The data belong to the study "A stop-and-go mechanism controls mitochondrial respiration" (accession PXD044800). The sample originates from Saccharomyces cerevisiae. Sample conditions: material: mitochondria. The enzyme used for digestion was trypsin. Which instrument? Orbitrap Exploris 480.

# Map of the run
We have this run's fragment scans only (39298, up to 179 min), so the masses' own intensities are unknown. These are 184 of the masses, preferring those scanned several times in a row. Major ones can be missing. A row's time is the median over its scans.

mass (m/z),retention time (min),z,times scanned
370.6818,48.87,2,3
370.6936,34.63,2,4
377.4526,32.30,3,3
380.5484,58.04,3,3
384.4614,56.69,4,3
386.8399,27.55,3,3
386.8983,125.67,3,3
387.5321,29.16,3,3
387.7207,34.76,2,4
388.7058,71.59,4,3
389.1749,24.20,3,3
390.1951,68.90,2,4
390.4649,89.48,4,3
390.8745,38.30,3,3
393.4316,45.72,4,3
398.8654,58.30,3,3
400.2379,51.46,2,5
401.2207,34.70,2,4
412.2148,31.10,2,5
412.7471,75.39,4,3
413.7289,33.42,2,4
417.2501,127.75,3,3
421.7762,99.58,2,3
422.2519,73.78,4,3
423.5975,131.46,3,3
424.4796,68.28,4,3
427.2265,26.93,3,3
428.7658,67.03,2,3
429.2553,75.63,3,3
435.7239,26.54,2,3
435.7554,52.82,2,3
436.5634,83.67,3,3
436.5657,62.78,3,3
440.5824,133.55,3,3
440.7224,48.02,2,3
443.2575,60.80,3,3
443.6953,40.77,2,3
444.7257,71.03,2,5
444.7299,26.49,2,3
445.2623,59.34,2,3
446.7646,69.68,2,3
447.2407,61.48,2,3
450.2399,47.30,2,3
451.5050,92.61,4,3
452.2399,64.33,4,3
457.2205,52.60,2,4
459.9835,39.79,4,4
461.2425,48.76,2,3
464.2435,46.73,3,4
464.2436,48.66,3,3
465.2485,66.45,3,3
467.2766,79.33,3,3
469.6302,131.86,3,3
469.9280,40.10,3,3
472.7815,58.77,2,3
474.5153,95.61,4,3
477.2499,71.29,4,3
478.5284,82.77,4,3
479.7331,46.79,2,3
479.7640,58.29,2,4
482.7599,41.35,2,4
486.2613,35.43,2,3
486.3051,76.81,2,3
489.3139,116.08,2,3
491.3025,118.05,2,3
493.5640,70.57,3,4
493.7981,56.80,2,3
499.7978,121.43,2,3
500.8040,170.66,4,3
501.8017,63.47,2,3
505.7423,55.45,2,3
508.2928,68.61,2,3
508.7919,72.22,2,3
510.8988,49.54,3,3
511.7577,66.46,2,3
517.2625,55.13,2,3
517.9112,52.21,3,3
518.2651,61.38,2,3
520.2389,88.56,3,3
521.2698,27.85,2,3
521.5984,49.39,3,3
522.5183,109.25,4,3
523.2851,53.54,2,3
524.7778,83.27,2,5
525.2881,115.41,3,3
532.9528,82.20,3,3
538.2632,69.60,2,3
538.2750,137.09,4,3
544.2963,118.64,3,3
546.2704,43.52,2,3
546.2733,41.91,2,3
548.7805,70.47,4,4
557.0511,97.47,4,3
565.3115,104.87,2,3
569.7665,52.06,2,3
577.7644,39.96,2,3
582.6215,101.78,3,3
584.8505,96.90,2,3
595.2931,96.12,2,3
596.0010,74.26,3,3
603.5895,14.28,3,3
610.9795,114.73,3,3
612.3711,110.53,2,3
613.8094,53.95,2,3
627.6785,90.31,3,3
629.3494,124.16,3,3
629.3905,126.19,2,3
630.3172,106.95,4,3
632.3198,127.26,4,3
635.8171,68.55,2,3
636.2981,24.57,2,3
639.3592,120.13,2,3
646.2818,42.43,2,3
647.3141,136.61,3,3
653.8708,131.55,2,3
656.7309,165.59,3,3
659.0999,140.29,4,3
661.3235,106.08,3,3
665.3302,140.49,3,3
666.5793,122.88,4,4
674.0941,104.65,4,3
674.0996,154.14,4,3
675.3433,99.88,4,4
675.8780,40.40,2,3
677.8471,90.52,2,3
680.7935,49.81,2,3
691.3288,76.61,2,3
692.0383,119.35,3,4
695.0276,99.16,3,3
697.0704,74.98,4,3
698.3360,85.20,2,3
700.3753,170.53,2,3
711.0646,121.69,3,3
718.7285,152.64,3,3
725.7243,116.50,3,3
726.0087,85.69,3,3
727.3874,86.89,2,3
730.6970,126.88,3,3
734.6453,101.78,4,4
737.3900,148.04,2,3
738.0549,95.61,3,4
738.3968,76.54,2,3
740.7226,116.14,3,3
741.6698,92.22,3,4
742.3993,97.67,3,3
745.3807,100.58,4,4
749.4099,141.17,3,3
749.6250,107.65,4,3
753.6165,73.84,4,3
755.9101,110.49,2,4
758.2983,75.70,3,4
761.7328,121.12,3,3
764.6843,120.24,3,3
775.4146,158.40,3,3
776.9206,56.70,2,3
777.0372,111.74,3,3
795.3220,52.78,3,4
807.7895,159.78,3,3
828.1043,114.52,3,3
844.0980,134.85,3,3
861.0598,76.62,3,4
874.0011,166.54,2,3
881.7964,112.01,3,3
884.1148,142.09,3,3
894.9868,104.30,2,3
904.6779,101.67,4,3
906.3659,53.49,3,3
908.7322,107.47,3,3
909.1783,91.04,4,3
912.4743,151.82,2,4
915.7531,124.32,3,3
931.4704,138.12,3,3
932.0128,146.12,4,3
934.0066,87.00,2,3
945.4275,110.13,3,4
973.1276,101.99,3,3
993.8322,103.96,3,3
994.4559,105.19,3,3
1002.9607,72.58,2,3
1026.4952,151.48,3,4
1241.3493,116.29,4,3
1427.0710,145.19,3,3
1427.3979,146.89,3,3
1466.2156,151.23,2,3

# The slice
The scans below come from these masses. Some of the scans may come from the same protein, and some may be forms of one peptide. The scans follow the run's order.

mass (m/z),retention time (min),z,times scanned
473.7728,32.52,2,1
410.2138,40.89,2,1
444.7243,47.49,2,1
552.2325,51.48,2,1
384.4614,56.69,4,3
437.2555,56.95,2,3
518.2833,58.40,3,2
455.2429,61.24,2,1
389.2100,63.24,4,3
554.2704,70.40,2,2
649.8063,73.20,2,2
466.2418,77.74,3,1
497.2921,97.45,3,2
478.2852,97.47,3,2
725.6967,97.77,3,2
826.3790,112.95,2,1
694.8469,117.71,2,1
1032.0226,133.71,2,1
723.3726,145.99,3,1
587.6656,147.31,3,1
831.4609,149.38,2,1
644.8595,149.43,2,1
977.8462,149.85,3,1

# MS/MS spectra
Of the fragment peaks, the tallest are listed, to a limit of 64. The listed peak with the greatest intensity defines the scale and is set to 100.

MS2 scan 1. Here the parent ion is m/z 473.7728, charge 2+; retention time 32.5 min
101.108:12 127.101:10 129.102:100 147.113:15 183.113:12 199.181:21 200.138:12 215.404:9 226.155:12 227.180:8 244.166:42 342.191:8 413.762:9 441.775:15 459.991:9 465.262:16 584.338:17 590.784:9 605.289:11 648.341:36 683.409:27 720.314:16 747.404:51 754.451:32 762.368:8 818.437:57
Ranked matches:
  KAVSGM[Oxidation]LPK, 99%
From: Large ribosomal subunit protein uL13m (MRPL23, Q12487)
What each peak is:
101.11,a1
129.10,y1-H2O
147.11,y1
183.11,b2-NH3
200.14,b2
226.16,y2-H2O
244.17,y2
441.78,precursor-CH4SO++
465.26,precursor-NH3++
584.34,y6-CH4SO
648.34,y6
683.41,y7-CH4SO
747.40,y7
818.44,y8

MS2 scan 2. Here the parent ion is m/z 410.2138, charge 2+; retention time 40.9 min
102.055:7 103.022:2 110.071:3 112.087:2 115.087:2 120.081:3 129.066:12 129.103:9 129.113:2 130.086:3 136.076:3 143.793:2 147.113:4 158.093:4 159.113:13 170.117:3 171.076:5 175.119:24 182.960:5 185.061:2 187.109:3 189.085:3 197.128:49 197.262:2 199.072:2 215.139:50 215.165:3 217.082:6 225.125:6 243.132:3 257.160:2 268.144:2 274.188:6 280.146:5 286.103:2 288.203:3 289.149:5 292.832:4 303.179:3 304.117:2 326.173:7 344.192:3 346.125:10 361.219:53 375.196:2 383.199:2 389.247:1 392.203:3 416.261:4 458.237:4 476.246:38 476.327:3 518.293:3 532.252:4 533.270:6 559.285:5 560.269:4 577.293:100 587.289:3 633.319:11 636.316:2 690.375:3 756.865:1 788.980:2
Ranked matches:
  EITDSVR, 99%
From: Isocitrate dehydrogenase [NAD] subunit 1, mitochondrial (IDH1, P28834)
What each peak is:
102.06,a1
112.09,imm R-NH3
129.11,imm R
158.09,y1-NH3
159.11,internal SV-CO
175.12,y1
187.11,internal SV
189.09,internal TD-CO
199.07,internal TD-H2O
215.14,a2
217.08,internal TD
225.13,b2-H2O
243.13,b2
257.16,y2-NH3
274.19,y2
280.15,y5-H2O++
289.15,y5++
326.17,b3-H2O
344.19,y3-NH3
361.22,y3
458.24,y4-H2O
476.25,y4
559.29,y5-H2O
560.27,y5-NH3
577.29,y5
690.38,y6

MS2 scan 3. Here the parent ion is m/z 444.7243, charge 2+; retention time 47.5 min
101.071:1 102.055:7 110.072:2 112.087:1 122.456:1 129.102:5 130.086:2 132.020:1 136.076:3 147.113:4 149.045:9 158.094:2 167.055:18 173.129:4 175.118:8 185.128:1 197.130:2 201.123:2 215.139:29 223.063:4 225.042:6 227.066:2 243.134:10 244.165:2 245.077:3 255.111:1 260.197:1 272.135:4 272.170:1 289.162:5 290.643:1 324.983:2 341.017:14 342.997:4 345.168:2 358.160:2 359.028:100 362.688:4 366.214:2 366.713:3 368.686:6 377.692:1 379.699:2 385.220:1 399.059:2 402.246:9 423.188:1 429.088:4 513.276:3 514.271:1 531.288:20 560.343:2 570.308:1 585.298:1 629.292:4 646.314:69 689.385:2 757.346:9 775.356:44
Ranked matches: unidentified

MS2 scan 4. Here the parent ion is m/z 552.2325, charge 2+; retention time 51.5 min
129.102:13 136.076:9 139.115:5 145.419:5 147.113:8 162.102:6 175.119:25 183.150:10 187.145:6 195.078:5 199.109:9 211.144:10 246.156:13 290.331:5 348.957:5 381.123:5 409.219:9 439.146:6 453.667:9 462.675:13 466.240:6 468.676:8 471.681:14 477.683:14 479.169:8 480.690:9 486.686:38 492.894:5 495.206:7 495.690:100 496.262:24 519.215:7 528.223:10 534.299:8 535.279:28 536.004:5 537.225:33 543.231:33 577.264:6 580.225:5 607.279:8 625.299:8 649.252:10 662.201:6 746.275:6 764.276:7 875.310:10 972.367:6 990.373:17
Ranked matches:
  LPEDESYAR with an aluminium ion in place of three protons (+23.958 Da) (unlocalised), 90%
From: Cytochrome b-c1 complex subunit 7, mitochondrial (QCR7, P00128)
What each peak is:
136.08,imm Y
175.12,y1
183.15,a2
211.14,b2
246.16,y2
409.22,y3
479.17,b4
486.69,y8-H2O++
495.69,y8++
543.23,precursor-H2O++
607.28,y5-H2O
625.30,y5
746.28,y6-H2O
764.28,y6
875.31,y7-H2O
972.37,y8-H2O
990.37,y8

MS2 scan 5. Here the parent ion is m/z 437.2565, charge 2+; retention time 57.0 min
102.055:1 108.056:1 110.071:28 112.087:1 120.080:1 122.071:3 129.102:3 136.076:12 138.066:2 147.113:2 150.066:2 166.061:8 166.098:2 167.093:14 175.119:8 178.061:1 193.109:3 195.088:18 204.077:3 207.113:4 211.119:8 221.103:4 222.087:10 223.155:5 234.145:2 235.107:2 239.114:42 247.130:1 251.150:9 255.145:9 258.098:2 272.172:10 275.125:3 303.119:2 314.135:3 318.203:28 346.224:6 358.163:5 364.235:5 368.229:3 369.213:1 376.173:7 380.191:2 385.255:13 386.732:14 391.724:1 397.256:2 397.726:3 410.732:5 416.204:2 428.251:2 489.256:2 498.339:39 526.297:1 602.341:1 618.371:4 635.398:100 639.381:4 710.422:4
Ranked matches:
  THHLLPR, 99%
From: Cytochrome b-c1 complex subunit 7, mitochondrial (QCR7, P00128)
What each peak is:
110.07,imm H
112.09,imm R-NH3
175.12,y1
211.12,a2
221.10,b2-H2O
223.16,internal HL-CO
239.11,b2
247.13,internal HH-CO
251.15,internal HL
255.15,y2-NH3
272.17,y2
275.13,internal HH
318.20,y5++
358.16,b3-H2O
364.24,internal HLL
368.23,y3-NH3
376.17,b3
385.26,y3
386.73,y6++
428.25,precursor-H2O++
489.26,b4
498.34,y4
602.34,b5
618.37,y5-NH3
635.40,y5

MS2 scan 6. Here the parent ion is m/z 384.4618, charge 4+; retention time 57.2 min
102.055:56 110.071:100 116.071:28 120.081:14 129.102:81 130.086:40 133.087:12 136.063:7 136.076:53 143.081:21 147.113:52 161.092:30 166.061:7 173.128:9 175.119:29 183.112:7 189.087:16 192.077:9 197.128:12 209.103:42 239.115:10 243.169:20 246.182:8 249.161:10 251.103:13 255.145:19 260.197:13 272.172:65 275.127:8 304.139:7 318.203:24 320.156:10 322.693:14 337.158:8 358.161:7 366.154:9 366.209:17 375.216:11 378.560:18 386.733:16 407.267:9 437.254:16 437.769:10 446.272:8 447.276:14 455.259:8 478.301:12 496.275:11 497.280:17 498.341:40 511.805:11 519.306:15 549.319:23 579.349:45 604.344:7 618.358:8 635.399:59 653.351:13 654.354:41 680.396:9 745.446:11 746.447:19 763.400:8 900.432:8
Compared with scan 5, this peptide measures about 661.32 Da heavier. The peaks in common include scan 5's y1, y2, y4, y5, y5++ and y6++. Moved by the same mass: scan 5's b2 to 900.43 (b8 here).
Ranked matches:
  AHQTE[Dehydrated]LTHHLLPR, 65%
  AHQT[Dehydrated]ELTHHLLPR, 15%
  AHQTELT[Dehydrated]HHLLPR, 5%
The fragments leave the site open.
From: Cytochrome b-c1 complex subunit 7, mitochondrial (QCR7, P00128)
What each peak is (best match):
110.07,imm H
175.12,y1
209.10,b2
255.15,y2-NH3
272.17,y2
275.13,b5++
318.20,y5++
337.16,b3
386.73,y6++
437.25,y7++
498.34,y4
549.32,y9++
635.40,y5
900.43,b8

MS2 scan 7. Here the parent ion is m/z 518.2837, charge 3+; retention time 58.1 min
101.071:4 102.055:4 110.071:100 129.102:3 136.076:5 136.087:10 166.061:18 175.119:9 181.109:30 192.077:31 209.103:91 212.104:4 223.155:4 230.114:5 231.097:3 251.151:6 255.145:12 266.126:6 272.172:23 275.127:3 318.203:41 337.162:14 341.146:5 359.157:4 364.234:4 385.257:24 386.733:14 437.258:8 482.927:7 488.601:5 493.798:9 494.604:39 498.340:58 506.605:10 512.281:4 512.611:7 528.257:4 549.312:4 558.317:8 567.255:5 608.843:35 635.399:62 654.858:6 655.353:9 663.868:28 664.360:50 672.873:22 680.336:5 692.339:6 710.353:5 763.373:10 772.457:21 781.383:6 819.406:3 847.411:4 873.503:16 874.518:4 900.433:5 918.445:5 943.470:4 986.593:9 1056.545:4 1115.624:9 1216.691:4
Relative to scan 5, the neutral mass is about 679.33 Da heavier. The peaks in common include that scan's y1, y2, y3, y4, y5, y5++ and y6++. Moved by the same mass: that scan's b2 to 918.45 (b8 here).
Ranked matches:
  AHQTELTHHLLPR, 99%
From: Cytochrome b-c1 complex subunit 7, mitochondrial (QCR7, P00128)
What each peak is:
101.07,imm Q
102.06,imm E
110.07,imm H
175.12,y1
181.11,a2
209.10,b2
212.10,internal QT-H2O
223.16,internal HL-CO
230.11,internal QT
231.10,internal TE
251.15,internal HL
255.15,y2-NH3
266.13,internal HQ
272.17,y2
275.13,b5-H2O++
318.20,y5++
337.16,b3
341.15,internal QTE-H2O
359.16,internal QTE
364.23,internal HLL
385.26,y3
386.73,y6++
437.26,y7++
493.80,y8++
494.60,y12+++
498.34,y4
512.28,precursor-H2O+++
512.61,precursor-NH3+++
528.26,b9++
549.31,y9-H2O++
558.32,y9++
567.26,b5
608.84,y10++
635.40,y5
663.87,y11-H2O++
664.36,y11-NH3++
672.87,y11++
680.34,b6
763.37,b7-H2O
772.46,y6
781.38,b7
873.50,y7
900.43,b8-H2O
918.45,b8
986.59,y8
1115.62,y9
1216.69,y10

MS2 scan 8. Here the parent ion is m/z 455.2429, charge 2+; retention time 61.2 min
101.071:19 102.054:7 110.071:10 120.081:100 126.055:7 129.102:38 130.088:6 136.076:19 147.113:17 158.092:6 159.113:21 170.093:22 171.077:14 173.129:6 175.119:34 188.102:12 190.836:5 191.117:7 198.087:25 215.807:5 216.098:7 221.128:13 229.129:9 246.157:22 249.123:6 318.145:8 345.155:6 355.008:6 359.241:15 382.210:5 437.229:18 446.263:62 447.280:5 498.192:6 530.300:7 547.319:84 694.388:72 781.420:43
Ranked matches:
  QSFTSIAR, 99%
From: Cytochrome b-c1 complex subunit 7, mitochondrial (QCR7, P00128)
What each peak is:
101.07,a1
120.08,imm F
158.09,y1-NH3
175.12,y1
188.10,a2
198.09,b2-H2O
216.10,b2
221.13,internal FT-CO
229.13,y2-NH3
246.16,y2
249.12,internal FT
345.16,b3-H2O
359.24,y3
382.21,y7-H2O++
530.30,y5-NH3
547.32,y5
694.39,y6
781.42,y7

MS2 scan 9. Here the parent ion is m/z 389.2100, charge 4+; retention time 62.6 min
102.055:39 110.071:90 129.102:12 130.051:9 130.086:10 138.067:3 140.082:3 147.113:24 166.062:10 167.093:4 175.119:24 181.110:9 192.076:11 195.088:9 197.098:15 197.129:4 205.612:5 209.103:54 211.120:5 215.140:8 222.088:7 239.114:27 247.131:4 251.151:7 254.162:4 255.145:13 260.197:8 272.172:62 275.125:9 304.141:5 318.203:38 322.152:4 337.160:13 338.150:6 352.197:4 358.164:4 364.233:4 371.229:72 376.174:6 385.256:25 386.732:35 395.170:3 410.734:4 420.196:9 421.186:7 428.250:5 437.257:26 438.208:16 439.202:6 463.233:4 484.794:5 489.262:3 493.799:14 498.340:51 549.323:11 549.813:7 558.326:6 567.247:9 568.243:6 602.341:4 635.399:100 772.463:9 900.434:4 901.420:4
Relative to scan 7, this peptide measures about 0.98 Da heavier. Recurring here: that scan's y4, y5, y5++, y6, y6++, y7++, y8++ and y9++. Moved by the same mass: that scan's b3 to 338.15, b5 to 568.24.
Ranked matches:
  AHQ[Deamidated]TELTHHLLPR, 70%
  AHQTELTHHLLPR via the M+1 peak, 20%
A deamidated peptide is hard to tell from a heavier isotope of the unmodified one.
From: Cytochrome b-c1 complex subunit 7, mitochondrial (QCR7, P00128)
What each peak is (best match):
102.06,imm E
110.07,imm H
175.12,y1
181.11,a2
197.13,internal LT-H2O
209.10,b2
211.12,internal TH-CO
215.14,internal LT
239.11,internal TH
247.13,internal HH-CO
251.15,internal HL
254.16,y2-H2O
255.15,y2-NH3
272.17,y2
275.13,internal HH
318.20,y5++
338.15,b3
352.20,internal LTH
358.16,internal THH-H2O
364.23,internal HLL
376.17,internal THH
385.26,y3
386.73,y6++
421.19,b4-H2O
428.25,y7-H2O++
437.26,y7++
484.79,y8-H2O++
493.80,y8++
498.34,y4
549.32,y9-H2O++
549.81,y9-NH3++
558.33,y9++
568.24,b5
635.40,y5
772.46,y6
901.42,b8-H2O

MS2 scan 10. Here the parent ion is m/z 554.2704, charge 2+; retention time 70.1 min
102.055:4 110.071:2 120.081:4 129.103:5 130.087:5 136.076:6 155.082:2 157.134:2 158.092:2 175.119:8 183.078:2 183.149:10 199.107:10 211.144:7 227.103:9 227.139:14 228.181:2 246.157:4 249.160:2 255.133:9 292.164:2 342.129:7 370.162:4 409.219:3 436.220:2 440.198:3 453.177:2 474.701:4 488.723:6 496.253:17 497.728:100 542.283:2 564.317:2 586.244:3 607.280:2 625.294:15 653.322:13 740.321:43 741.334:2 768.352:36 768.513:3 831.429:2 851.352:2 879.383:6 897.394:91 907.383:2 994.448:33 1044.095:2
Ranked matches: no confident match

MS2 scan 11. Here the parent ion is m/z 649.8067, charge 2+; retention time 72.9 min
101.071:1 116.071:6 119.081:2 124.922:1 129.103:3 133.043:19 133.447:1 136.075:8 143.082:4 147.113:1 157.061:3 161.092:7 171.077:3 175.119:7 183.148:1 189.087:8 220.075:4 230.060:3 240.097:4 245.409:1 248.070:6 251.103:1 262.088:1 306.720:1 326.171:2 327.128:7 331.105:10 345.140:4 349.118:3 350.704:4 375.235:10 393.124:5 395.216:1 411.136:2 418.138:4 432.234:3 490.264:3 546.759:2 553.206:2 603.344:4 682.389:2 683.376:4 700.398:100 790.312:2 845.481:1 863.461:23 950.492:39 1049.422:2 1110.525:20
Ranked matches: no confident match

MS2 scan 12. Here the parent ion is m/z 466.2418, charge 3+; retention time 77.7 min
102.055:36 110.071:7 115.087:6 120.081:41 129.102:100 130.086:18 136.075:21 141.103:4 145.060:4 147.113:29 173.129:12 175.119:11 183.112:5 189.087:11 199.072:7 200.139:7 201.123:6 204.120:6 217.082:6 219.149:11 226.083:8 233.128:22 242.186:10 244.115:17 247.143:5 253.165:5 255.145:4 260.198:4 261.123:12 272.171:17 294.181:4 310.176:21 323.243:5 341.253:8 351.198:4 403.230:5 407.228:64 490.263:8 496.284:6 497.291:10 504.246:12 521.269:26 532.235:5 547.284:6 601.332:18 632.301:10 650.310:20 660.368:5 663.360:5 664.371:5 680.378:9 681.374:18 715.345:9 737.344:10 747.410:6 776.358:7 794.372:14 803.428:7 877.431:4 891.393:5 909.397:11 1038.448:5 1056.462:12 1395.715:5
Ranked matches:
  LKVFDGSENPYK, 99%
From: Large ribosomal subunit protein uL13m (MRPL23, Q12487)
What each peak is:
102.06,imm E
120.08,imm F
129.10,y1-H2O
130.09,y1-NH3
136.08,imm Y
145.06,internal GS
147.11,y1
189.09,internal SE-CO
199.07,internal SE-H2O
204.12,y3++
217.08,internal SE
219.15,internal VF-CO
233.13,internal PY-CO
242.19,b2
247.14,internal VF
261.12,internal PY
310.18,y2
323.24,b3-H2O
341.25,b3
407.23,y3
490.26,internal KVFD
504.25,y4-NH3
521.27,y4
632.30,y5-H2O
650.31,y5
660.37,b6
737.34,y6
747.41,b7
776.36,y7-H2O
794.37,y7
891.39,y8-H2O
909.40,y8
1038.45,y9-H2O
1056.46,y9

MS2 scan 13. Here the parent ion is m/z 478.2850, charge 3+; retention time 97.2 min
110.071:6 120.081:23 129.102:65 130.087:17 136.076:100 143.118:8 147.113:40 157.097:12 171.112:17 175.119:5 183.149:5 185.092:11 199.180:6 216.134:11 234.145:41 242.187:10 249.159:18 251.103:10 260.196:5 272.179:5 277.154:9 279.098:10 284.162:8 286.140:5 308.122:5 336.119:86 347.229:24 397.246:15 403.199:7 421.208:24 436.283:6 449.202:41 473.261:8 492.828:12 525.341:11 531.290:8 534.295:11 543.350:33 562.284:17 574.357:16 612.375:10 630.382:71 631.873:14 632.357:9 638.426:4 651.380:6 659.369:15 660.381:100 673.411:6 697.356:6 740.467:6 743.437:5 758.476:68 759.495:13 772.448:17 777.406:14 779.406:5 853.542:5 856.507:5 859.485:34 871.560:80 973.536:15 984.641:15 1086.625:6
Ranked matches:
  IGDYILKSPVLSK, 99%
From: Cytochrome b-c1 complex subunit 7, mitochondrial (QCR7, P00128)
What each peak is:
129.10,y1-H2O
130.09,y1-NH3
136.08,imm Y
143.12,a2
147.11,y1
157.10,internal SP-CO
171.11,b2
185.09,internal SP
216.13,y2-H2O
234.15,y2
242.19,internal LK
249.16,internal YI-CO
251.10,internal DY-CO
272.18,y5++
277.15,internal YI
279.10,internal DY
284.16,internal SPV
286.14,b3
336.12,internal GDY
347.23,y3
397.25,internal SPVL
421.21,a4
436.28,y8++
449.20,b4
492.83,y9++
525.34,y5-H2O
534.30,a5
543.35,y5
562.28,b5
574.36,y10++
612.38,y6-H2O
630.38,y6
631.87,y11++
651.38,y12-H2O++
660.38,y12++
740.47,y7-H2O
758.48,y7
853.54,y8-H2O
871.56,y8
984.64,y9
1086.63,b10

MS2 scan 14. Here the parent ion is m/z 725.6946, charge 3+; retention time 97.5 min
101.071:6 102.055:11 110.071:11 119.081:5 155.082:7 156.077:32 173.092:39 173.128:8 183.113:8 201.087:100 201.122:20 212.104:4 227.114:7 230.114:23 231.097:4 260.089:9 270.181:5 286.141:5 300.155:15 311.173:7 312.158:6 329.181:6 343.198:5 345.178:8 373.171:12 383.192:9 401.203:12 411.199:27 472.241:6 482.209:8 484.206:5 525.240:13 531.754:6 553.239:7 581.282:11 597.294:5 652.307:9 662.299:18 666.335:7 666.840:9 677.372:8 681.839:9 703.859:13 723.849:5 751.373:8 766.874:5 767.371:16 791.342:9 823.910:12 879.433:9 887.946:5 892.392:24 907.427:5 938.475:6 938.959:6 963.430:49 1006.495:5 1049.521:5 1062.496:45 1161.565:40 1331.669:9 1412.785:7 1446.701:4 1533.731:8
Ranked matches: no reliable match

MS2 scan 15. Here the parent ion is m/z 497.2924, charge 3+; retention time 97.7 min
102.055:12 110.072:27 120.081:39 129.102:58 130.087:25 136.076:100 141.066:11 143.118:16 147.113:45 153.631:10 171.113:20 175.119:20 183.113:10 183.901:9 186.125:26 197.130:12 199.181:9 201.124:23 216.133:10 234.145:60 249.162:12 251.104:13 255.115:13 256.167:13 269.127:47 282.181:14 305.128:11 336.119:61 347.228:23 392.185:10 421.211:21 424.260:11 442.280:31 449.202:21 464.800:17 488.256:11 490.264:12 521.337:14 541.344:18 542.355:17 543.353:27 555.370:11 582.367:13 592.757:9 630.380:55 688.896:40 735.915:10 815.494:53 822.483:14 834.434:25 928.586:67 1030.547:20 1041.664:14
Relative to scan 13, the neutral mass is about 57.02 Da heavier. Recurring here: scan 13's b2, b4, y1, y2, y3, y5 and y6. Moved by the same mass, divided by the ion's charge: that scan's y7 to 815.49, y8 to 928.59, y8++ to 464.80, y9 to 1041.66, y9++ to 521.34.
Ranked matches:
  IGDYILK[Carbamidomethyl]SPVLSK, 90%
From: Cytochrome b-c1 complex subunit 7, mitochondrial (QCR7, P00128)
What each peak is:
129.10,y1-H2O
130.09,y1-NH3
136.08,imm Y
143.12,a2
147.11,y1
171.11,b2
183.11,internal LS-H2O
197.13,internal PV
201.12,internal LS
216.13,y2-H2O
234.15,y2
336.12,internal GDY
347.23,y3
392.19,internal DYI
421.21,a4
449.20,b4
464.80,y8++
521.34,y9++
543.35,y5
630.38,y6
688.90,y12++
815.49,y7
928.59,y8
1041.66,y9

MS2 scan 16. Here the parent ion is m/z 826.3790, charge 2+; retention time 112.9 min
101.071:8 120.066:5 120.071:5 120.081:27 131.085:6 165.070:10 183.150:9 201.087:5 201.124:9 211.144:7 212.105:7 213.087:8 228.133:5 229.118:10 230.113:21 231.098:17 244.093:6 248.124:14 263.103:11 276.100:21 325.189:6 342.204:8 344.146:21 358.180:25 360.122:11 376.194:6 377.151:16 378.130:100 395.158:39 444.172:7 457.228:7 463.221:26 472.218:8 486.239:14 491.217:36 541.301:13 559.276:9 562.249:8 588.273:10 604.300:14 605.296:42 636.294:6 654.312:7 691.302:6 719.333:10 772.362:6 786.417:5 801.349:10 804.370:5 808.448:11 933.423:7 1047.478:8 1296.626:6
Ranked matches:
  FDDLIAEENPIM[Oxidation]QT, 99%
From: Cytochrome b-c1 complex subunit 7, mitochondrial (QCR7, P00128)
What each peak is:
101.07,imm Q
120.07,y1
120.08,imm F
183.15,internal PI-CO
201.09,internal AE
201.12,internal DL-CO
211.14,internal PI
212.11,internal NP
229.12,internal DL
230.11,y2-H2O
231.10,y2-NH3
244.09,internal EN
248.12,y2
263.10,b2
276.10,internal M[Oxidation]Q
325.19,internal NPI
342.20,internal DLI
344.15,internal DDL
358.18,internal PIM[Oxidation]
360.12,b3-H2O
377.15,y3-H2O
378.13,b3
395.16,y3
444.17,internal AEEN
457.23,internal DDLI
463.22,a4
486.24,internal PIM[Oxidation]Q
491.22,b4
541.30,y5-CH4SO
588.27,y5-NH3
604.30,b5
605.30,y5
719.33,y6
804.37,b7
933.42,b8
1047.48,b9

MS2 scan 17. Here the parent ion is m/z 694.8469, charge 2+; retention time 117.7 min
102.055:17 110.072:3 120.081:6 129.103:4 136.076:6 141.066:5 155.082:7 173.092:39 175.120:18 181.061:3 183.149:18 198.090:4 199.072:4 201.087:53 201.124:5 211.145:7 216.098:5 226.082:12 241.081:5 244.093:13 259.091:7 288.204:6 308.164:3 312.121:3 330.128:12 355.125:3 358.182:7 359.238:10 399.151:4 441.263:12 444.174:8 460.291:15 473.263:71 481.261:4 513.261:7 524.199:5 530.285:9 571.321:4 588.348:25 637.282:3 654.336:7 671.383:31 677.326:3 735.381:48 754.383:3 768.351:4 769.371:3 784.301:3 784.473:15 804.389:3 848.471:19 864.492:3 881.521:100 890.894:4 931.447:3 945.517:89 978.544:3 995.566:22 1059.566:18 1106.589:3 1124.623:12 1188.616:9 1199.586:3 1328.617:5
Ranked matches:
  AEENPIM[Oxidation]QTALR, 99%
From: Cytochrome b-c1 complex subunit 7, mitochondrial (QCR7, P00128)
What each peak is:
102.06,imm E
173.09,a2
175.12,y1
183.15,internal PI-CO
201.09,b2
211.15,internal PI
216.10,internal EN-CO
226.08,internal EN-H2O
241.08,internal EE-H2O
244.09,internal EN
259.09,internal EE
288.20,y2
312.12,b3-H2O
330.13,b3
358.18,internal PIM[Oxidation]
359.24,y3
441.26,y8-CH4SO++
444.17,b4
460.29,y4
473.26,y8++
524.20,b5-NH3
530.29,y9++
571.32,y5-NH3
588.35,y5
637.28,b6-NH3
671.38,y6-CH4SO
735.38,y6
784.47,y7-CH4SO
848.47,y7
881.52,y8-CH4SO
945.52,y8
995.57,y9-CH4SO
1059.57,y9
1188.62,y10

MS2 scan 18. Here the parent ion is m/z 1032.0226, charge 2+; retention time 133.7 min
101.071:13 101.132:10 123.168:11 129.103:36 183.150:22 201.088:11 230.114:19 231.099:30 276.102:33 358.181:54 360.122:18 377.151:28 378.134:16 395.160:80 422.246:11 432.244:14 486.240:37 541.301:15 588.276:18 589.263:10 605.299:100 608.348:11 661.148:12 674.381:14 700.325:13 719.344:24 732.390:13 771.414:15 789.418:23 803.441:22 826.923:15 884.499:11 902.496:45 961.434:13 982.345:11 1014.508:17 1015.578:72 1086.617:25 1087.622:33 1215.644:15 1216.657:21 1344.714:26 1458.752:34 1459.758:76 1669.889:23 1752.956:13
Compared with scan 16, this peptide measures about 411.29 Da heavier. The peaks in common include that scan's y3, y5 and y6. Moved by the same mass: scan 16's b2 to 674.38 (b6 here), b3 to 789.42 (b7 here), b4 to 902.50 (b8 here), b5 to 1015.58 (b9 here), b7 to 1215.64 (b11 here).
Ranked matches:
  LGLKFDDLIAEENPIM[Oxidation]QT, 99%
From: Cytochrome b-c1 complex subunit 7, mitochondrial (QCR7, P00128)
What each peak is:
101.07,imm Q
201.09,internal AE
230.11,y2-H2O
231.10,y2-NH3
276.10,internal M[Oxidation]Q
358.18,internal PIM[Oxidation]
377.15,y3-H2O
378.13,y3-NH3
395.16,y3
486.24,internal PIM[Oxidation]Q
541.30,y5-CH4SO
588.28,y5-NH3
605.30,y5
674.38,b6
719.34,y6
771.41,b7-H2O
789.42,b7
884.50,b8-H2O
902.50,b8
1015.58,b9
1086.62,b10
1087.62,b10 iso1
1215.64,b11
1216.66,b11 iso1
1344.71,b12
1458.75,b13

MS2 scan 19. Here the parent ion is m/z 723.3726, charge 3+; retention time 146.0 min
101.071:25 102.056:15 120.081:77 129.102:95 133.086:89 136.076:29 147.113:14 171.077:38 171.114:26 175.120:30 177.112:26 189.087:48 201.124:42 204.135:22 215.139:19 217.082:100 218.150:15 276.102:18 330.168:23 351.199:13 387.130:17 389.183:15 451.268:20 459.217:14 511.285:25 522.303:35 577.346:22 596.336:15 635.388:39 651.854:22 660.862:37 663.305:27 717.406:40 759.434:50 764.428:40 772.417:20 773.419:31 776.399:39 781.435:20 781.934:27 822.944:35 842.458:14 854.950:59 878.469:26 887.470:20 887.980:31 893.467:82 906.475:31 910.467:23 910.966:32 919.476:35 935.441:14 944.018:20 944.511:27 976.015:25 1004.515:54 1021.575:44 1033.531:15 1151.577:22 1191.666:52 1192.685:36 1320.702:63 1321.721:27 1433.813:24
Ranked matches: no reliable match

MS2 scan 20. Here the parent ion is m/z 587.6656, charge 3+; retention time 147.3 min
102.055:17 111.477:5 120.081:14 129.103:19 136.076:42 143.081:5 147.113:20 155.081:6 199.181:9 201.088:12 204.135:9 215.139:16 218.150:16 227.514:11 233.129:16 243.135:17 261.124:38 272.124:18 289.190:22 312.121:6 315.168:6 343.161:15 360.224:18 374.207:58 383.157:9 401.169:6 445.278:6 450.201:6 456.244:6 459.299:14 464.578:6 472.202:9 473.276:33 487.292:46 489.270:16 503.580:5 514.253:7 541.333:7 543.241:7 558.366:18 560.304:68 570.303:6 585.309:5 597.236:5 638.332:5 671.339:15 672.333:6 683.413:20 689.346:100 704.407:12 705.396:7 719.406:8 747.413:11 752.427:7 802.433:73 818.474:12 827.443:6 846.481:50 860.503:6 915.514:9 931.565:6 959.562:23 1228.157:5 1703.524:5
Ranked matches:
  VPYLLPYILEAEAAAK, 99%
From: Cytochrome b-c1 complex subunit 7, mitochondrial (QCR7, P00128)
What each peak is:
102.06,imm E
129.10,y1-H2O
136.08,imm Y
143.08,internal AA
147.11,y1
201.09,internal EA
215.14,internal LE-CO
218.15,y2
233.13,internal PY-CO
243.14,internal LE
261.12,internal PY
272.12,internal AEA
289.19,y3
343.16,internal AEAA
360.22,y4
374.21,internal PYL
401.17,internal EAEA
473.28,b4
487.29,internal PYLL
489.27,y5
560.30,y6
671.34,y7-H2O
683.41,b6
689.35,y7
747.41,internal PYLLPY
802.43,y8
846.48,b7
915.51,y9
931.57,a8
959.56,b8

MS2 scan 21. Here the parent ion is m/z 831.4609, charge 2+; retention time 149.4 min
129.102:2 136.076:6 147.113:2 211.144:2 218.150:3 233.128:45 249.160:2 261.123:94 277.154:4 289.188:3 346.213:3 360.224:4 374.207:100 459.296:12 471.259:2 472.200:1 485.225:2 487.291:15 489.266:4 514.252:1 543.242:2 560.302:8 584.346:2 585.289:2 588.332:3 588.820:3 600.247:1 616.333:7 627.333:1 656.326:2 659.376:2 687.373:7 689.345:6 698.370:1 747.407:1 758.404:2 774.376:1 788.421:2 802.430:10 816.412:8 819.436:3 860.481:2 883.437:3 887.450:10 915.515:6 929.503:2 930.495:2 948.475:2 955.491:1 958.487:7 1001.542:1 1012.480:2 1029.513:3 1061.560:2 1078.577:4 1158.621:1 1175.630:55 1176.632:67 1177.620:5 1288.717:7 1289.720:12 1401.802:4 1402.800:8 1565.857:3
Compared with scan 20, this peptide measures about 99.07 Da lighter. Shared peaks include scan 20's y2, y3, y4, y5, y6, y7, y8 and y9. Moved by the same mass: scan 20's b4 to 374.21 (b3 here), b6 to 584.35 (b5 here), b7 to 747.41 (b6 here).
Ranked matches:
  PYLLPYILEAEAAAK, 99%
From: Cytochrome b-c1 complex subunit 7, mitochondrial (QCR7, P00128)
What each peak is:
129.10,y1-H2O
136.08,imm Y
147.11,y1
211.14,internal LP
218.15,y2
233.13,a2
249.16,internal YL-CO
261.12,b2
277.15,internal YL
289.19,y3
346.21,a3
360.22,y4
374.21,b3
459.30,a4
471.26,y5-H2O
487.29,b4
489.27,y5
560.30,y6
584.35,b5
616.33,internal PYILE
687.37,internal PYILEA
689.35,y7
747.41,b6
802.43,y8
915.52,y9
1061.56,y10-NH3
1078.58,y10
1175.63,y11
1176.63,y11 iso1
1288.72,y12
1401.80,y13

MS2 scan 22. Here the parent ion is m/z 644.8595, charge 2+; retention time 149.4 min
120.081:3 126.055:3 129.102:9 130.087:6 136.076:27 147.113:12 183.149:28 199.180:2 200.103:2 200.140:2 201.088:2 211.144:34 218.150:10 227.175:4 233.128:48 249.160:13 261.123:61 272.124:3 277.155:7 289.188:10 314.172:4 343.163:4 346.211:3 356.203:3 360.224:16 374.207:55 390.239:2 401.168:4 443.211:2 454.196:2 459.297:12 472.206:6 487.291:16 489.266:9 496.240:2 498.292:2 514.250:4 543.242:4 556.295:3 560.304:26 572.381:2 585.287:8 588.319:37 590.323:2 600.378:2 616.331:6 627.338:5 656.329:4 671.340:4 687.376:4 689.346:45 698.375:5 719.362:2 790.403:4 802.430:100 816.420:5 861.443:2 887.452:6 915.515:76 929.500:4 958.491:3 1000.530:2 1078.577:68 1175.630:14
Compared with scan 21, this peptide measures about 373.20 Da lighter. Recurring here: scan 21's y4, y5, y6, y7, y8, y9, y10 and y11. Shifted by that mass: scan 21's b5 to 211.14 (b2 here), b6 to 374.21 (b3 here).
Ranked matches:
  LPYILEAEAAAK, 99%
From: Cytochrome b-c1 complex subunit 7, mitochondrial (QCR7, P00128)
What each peak is:
129.10,y1-H2O
130.09,y1-NH3
136.08,imm Y
147.11,y1
183.15,a2
199.18,internal IL-CO
200.14,y2-H2O
201.09,internal EA
211.14,b2
218.15,y2
227.18,internal IL
233.13,internal PY-CO
249.16,internal YI-CO
261.12,internal PY
272.12,internal AEA
277.16,internal YI
289.19,y3
314.17,internal LEA
343.16,internal AEAA
346.21,a3
360.22,y4
374.21,b3
390.24,internal YIL
401.17,internal EAEA
443.21,internal LEAE
459.30,a4
487.29,b4
489.27,y5
560.30,y6
572.38,a5
588.32,y11++
600.38,b5
616.33,internal PYILE
671.34,y7-H2O
687.38,internal PYILEA
689.35,y7
802.43,y8
915.52,y9
929.50,b8
1000.53,b9
1078.58,y10
1175.63,y11

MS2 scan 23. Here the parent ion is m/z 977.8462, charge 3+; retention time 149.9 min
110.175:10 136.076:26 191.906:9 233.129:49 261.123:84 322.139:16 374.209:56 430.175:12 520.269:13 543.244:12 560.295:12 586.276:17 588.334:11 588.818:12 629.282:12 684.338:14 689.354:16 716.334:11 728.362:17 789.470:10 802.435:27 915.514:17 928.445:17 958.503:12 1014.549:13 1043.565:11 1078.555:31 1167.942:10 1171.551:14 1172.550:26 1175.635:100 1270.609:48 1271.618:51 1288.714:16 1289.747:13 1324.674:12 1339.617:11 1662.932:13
Ranked matches:
  NEWIK[Carbamidomethyl]AQEDVPYLLPYILEAEAAAK, 35%
From: Cytochrome b-c1 complex subunit 7, mitochondrial (QCR7, P00128), if the peptide is right
What each peak is:
136.08,imm Y
374.21,internal PYL
430.18,b3
560.30,y6
586.28,b9++
684.34,b11++
689.35,y7
728.36,b5
802.44,y8
915.51,y9
1171.55,b9
1175.64,y11
1270.61,b10
1271.62,b10 iso1
1288.71,y12

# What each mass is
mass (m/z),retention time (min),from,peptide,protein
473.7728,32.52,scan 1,KAVSGM[Oxidation]LPK,MRPL23
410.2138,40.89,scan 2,EITDSVR,IDH1
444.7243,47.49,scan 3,unknown,-
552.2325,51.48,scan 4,"LPEDESYAR, carrying an aluminium ion in place of three protons (+23.958 Da) at an undetermined site",QCR7
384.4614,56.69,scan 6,AHQTE[Dehydrated]LTHHLLPR (site uncertain),QCR7
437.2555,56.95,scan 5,THHLLPR,QCR7
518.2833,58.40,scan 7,AHQTELTHHLLPR,QCR7
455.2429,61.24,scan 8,QSFTSIAR,QCR7
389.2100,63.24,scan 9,AHQ[Deamidated]TELTHHLLPR (uncertain),QCR7
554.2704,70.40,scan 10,unknown,-
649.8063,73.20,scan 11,unknown,-
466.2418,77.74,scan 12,LKVFDGSENPYK,MRPL23
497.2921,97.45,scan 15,IGDYILK[Carbamidomethyl]SPVLSK,QCR7
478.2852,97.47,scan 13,IGDYILKSPVLSK,QCR7
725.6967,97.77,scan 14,unknown,-
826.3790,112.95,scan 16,FDDLIAEENPIM[Oxidation]QT,QCR7
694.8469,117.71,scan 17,AEENPIM[Oxidation]QTALR,QCR7
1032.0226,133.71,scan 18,LGLKFDDLIAEENPIM[Oxidation]QT,QCR7
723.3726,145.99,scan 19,unknown,-
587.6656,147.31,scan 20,VPYLLPYILEAEAAAK,QCR7
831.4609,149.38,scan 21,PYLLPYILEAEAAAK,QCR7
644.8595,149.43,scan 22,LPYILEAEAAAK,QCR7
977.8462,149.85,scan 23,NEWIK[Carbamidomethyl]AQEDVPYLLPYILEAEAAAK (only a guess),"QCR7, if the peptide is right"

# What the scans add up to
- Scans 1 and 12: 2 peptides of Large ribosomal subunit protein uL13m (MRPL23, Q12487). These scans cover residues 107-115 and 126-137 of its 163 residues.
- Scans 4, 5, 6, 7, 8, 9, 13, 15, 16, 17, 18, 20, 21 and 22: 11 peptides of Cytochrome b-c1 complex subunit 7, mitochondrial (QCR7, P00128). These scans cover residues 3-23, 41-61, 63-71, 78-90 and 100-115 of its 127 residues. Scan 23 may belong here too.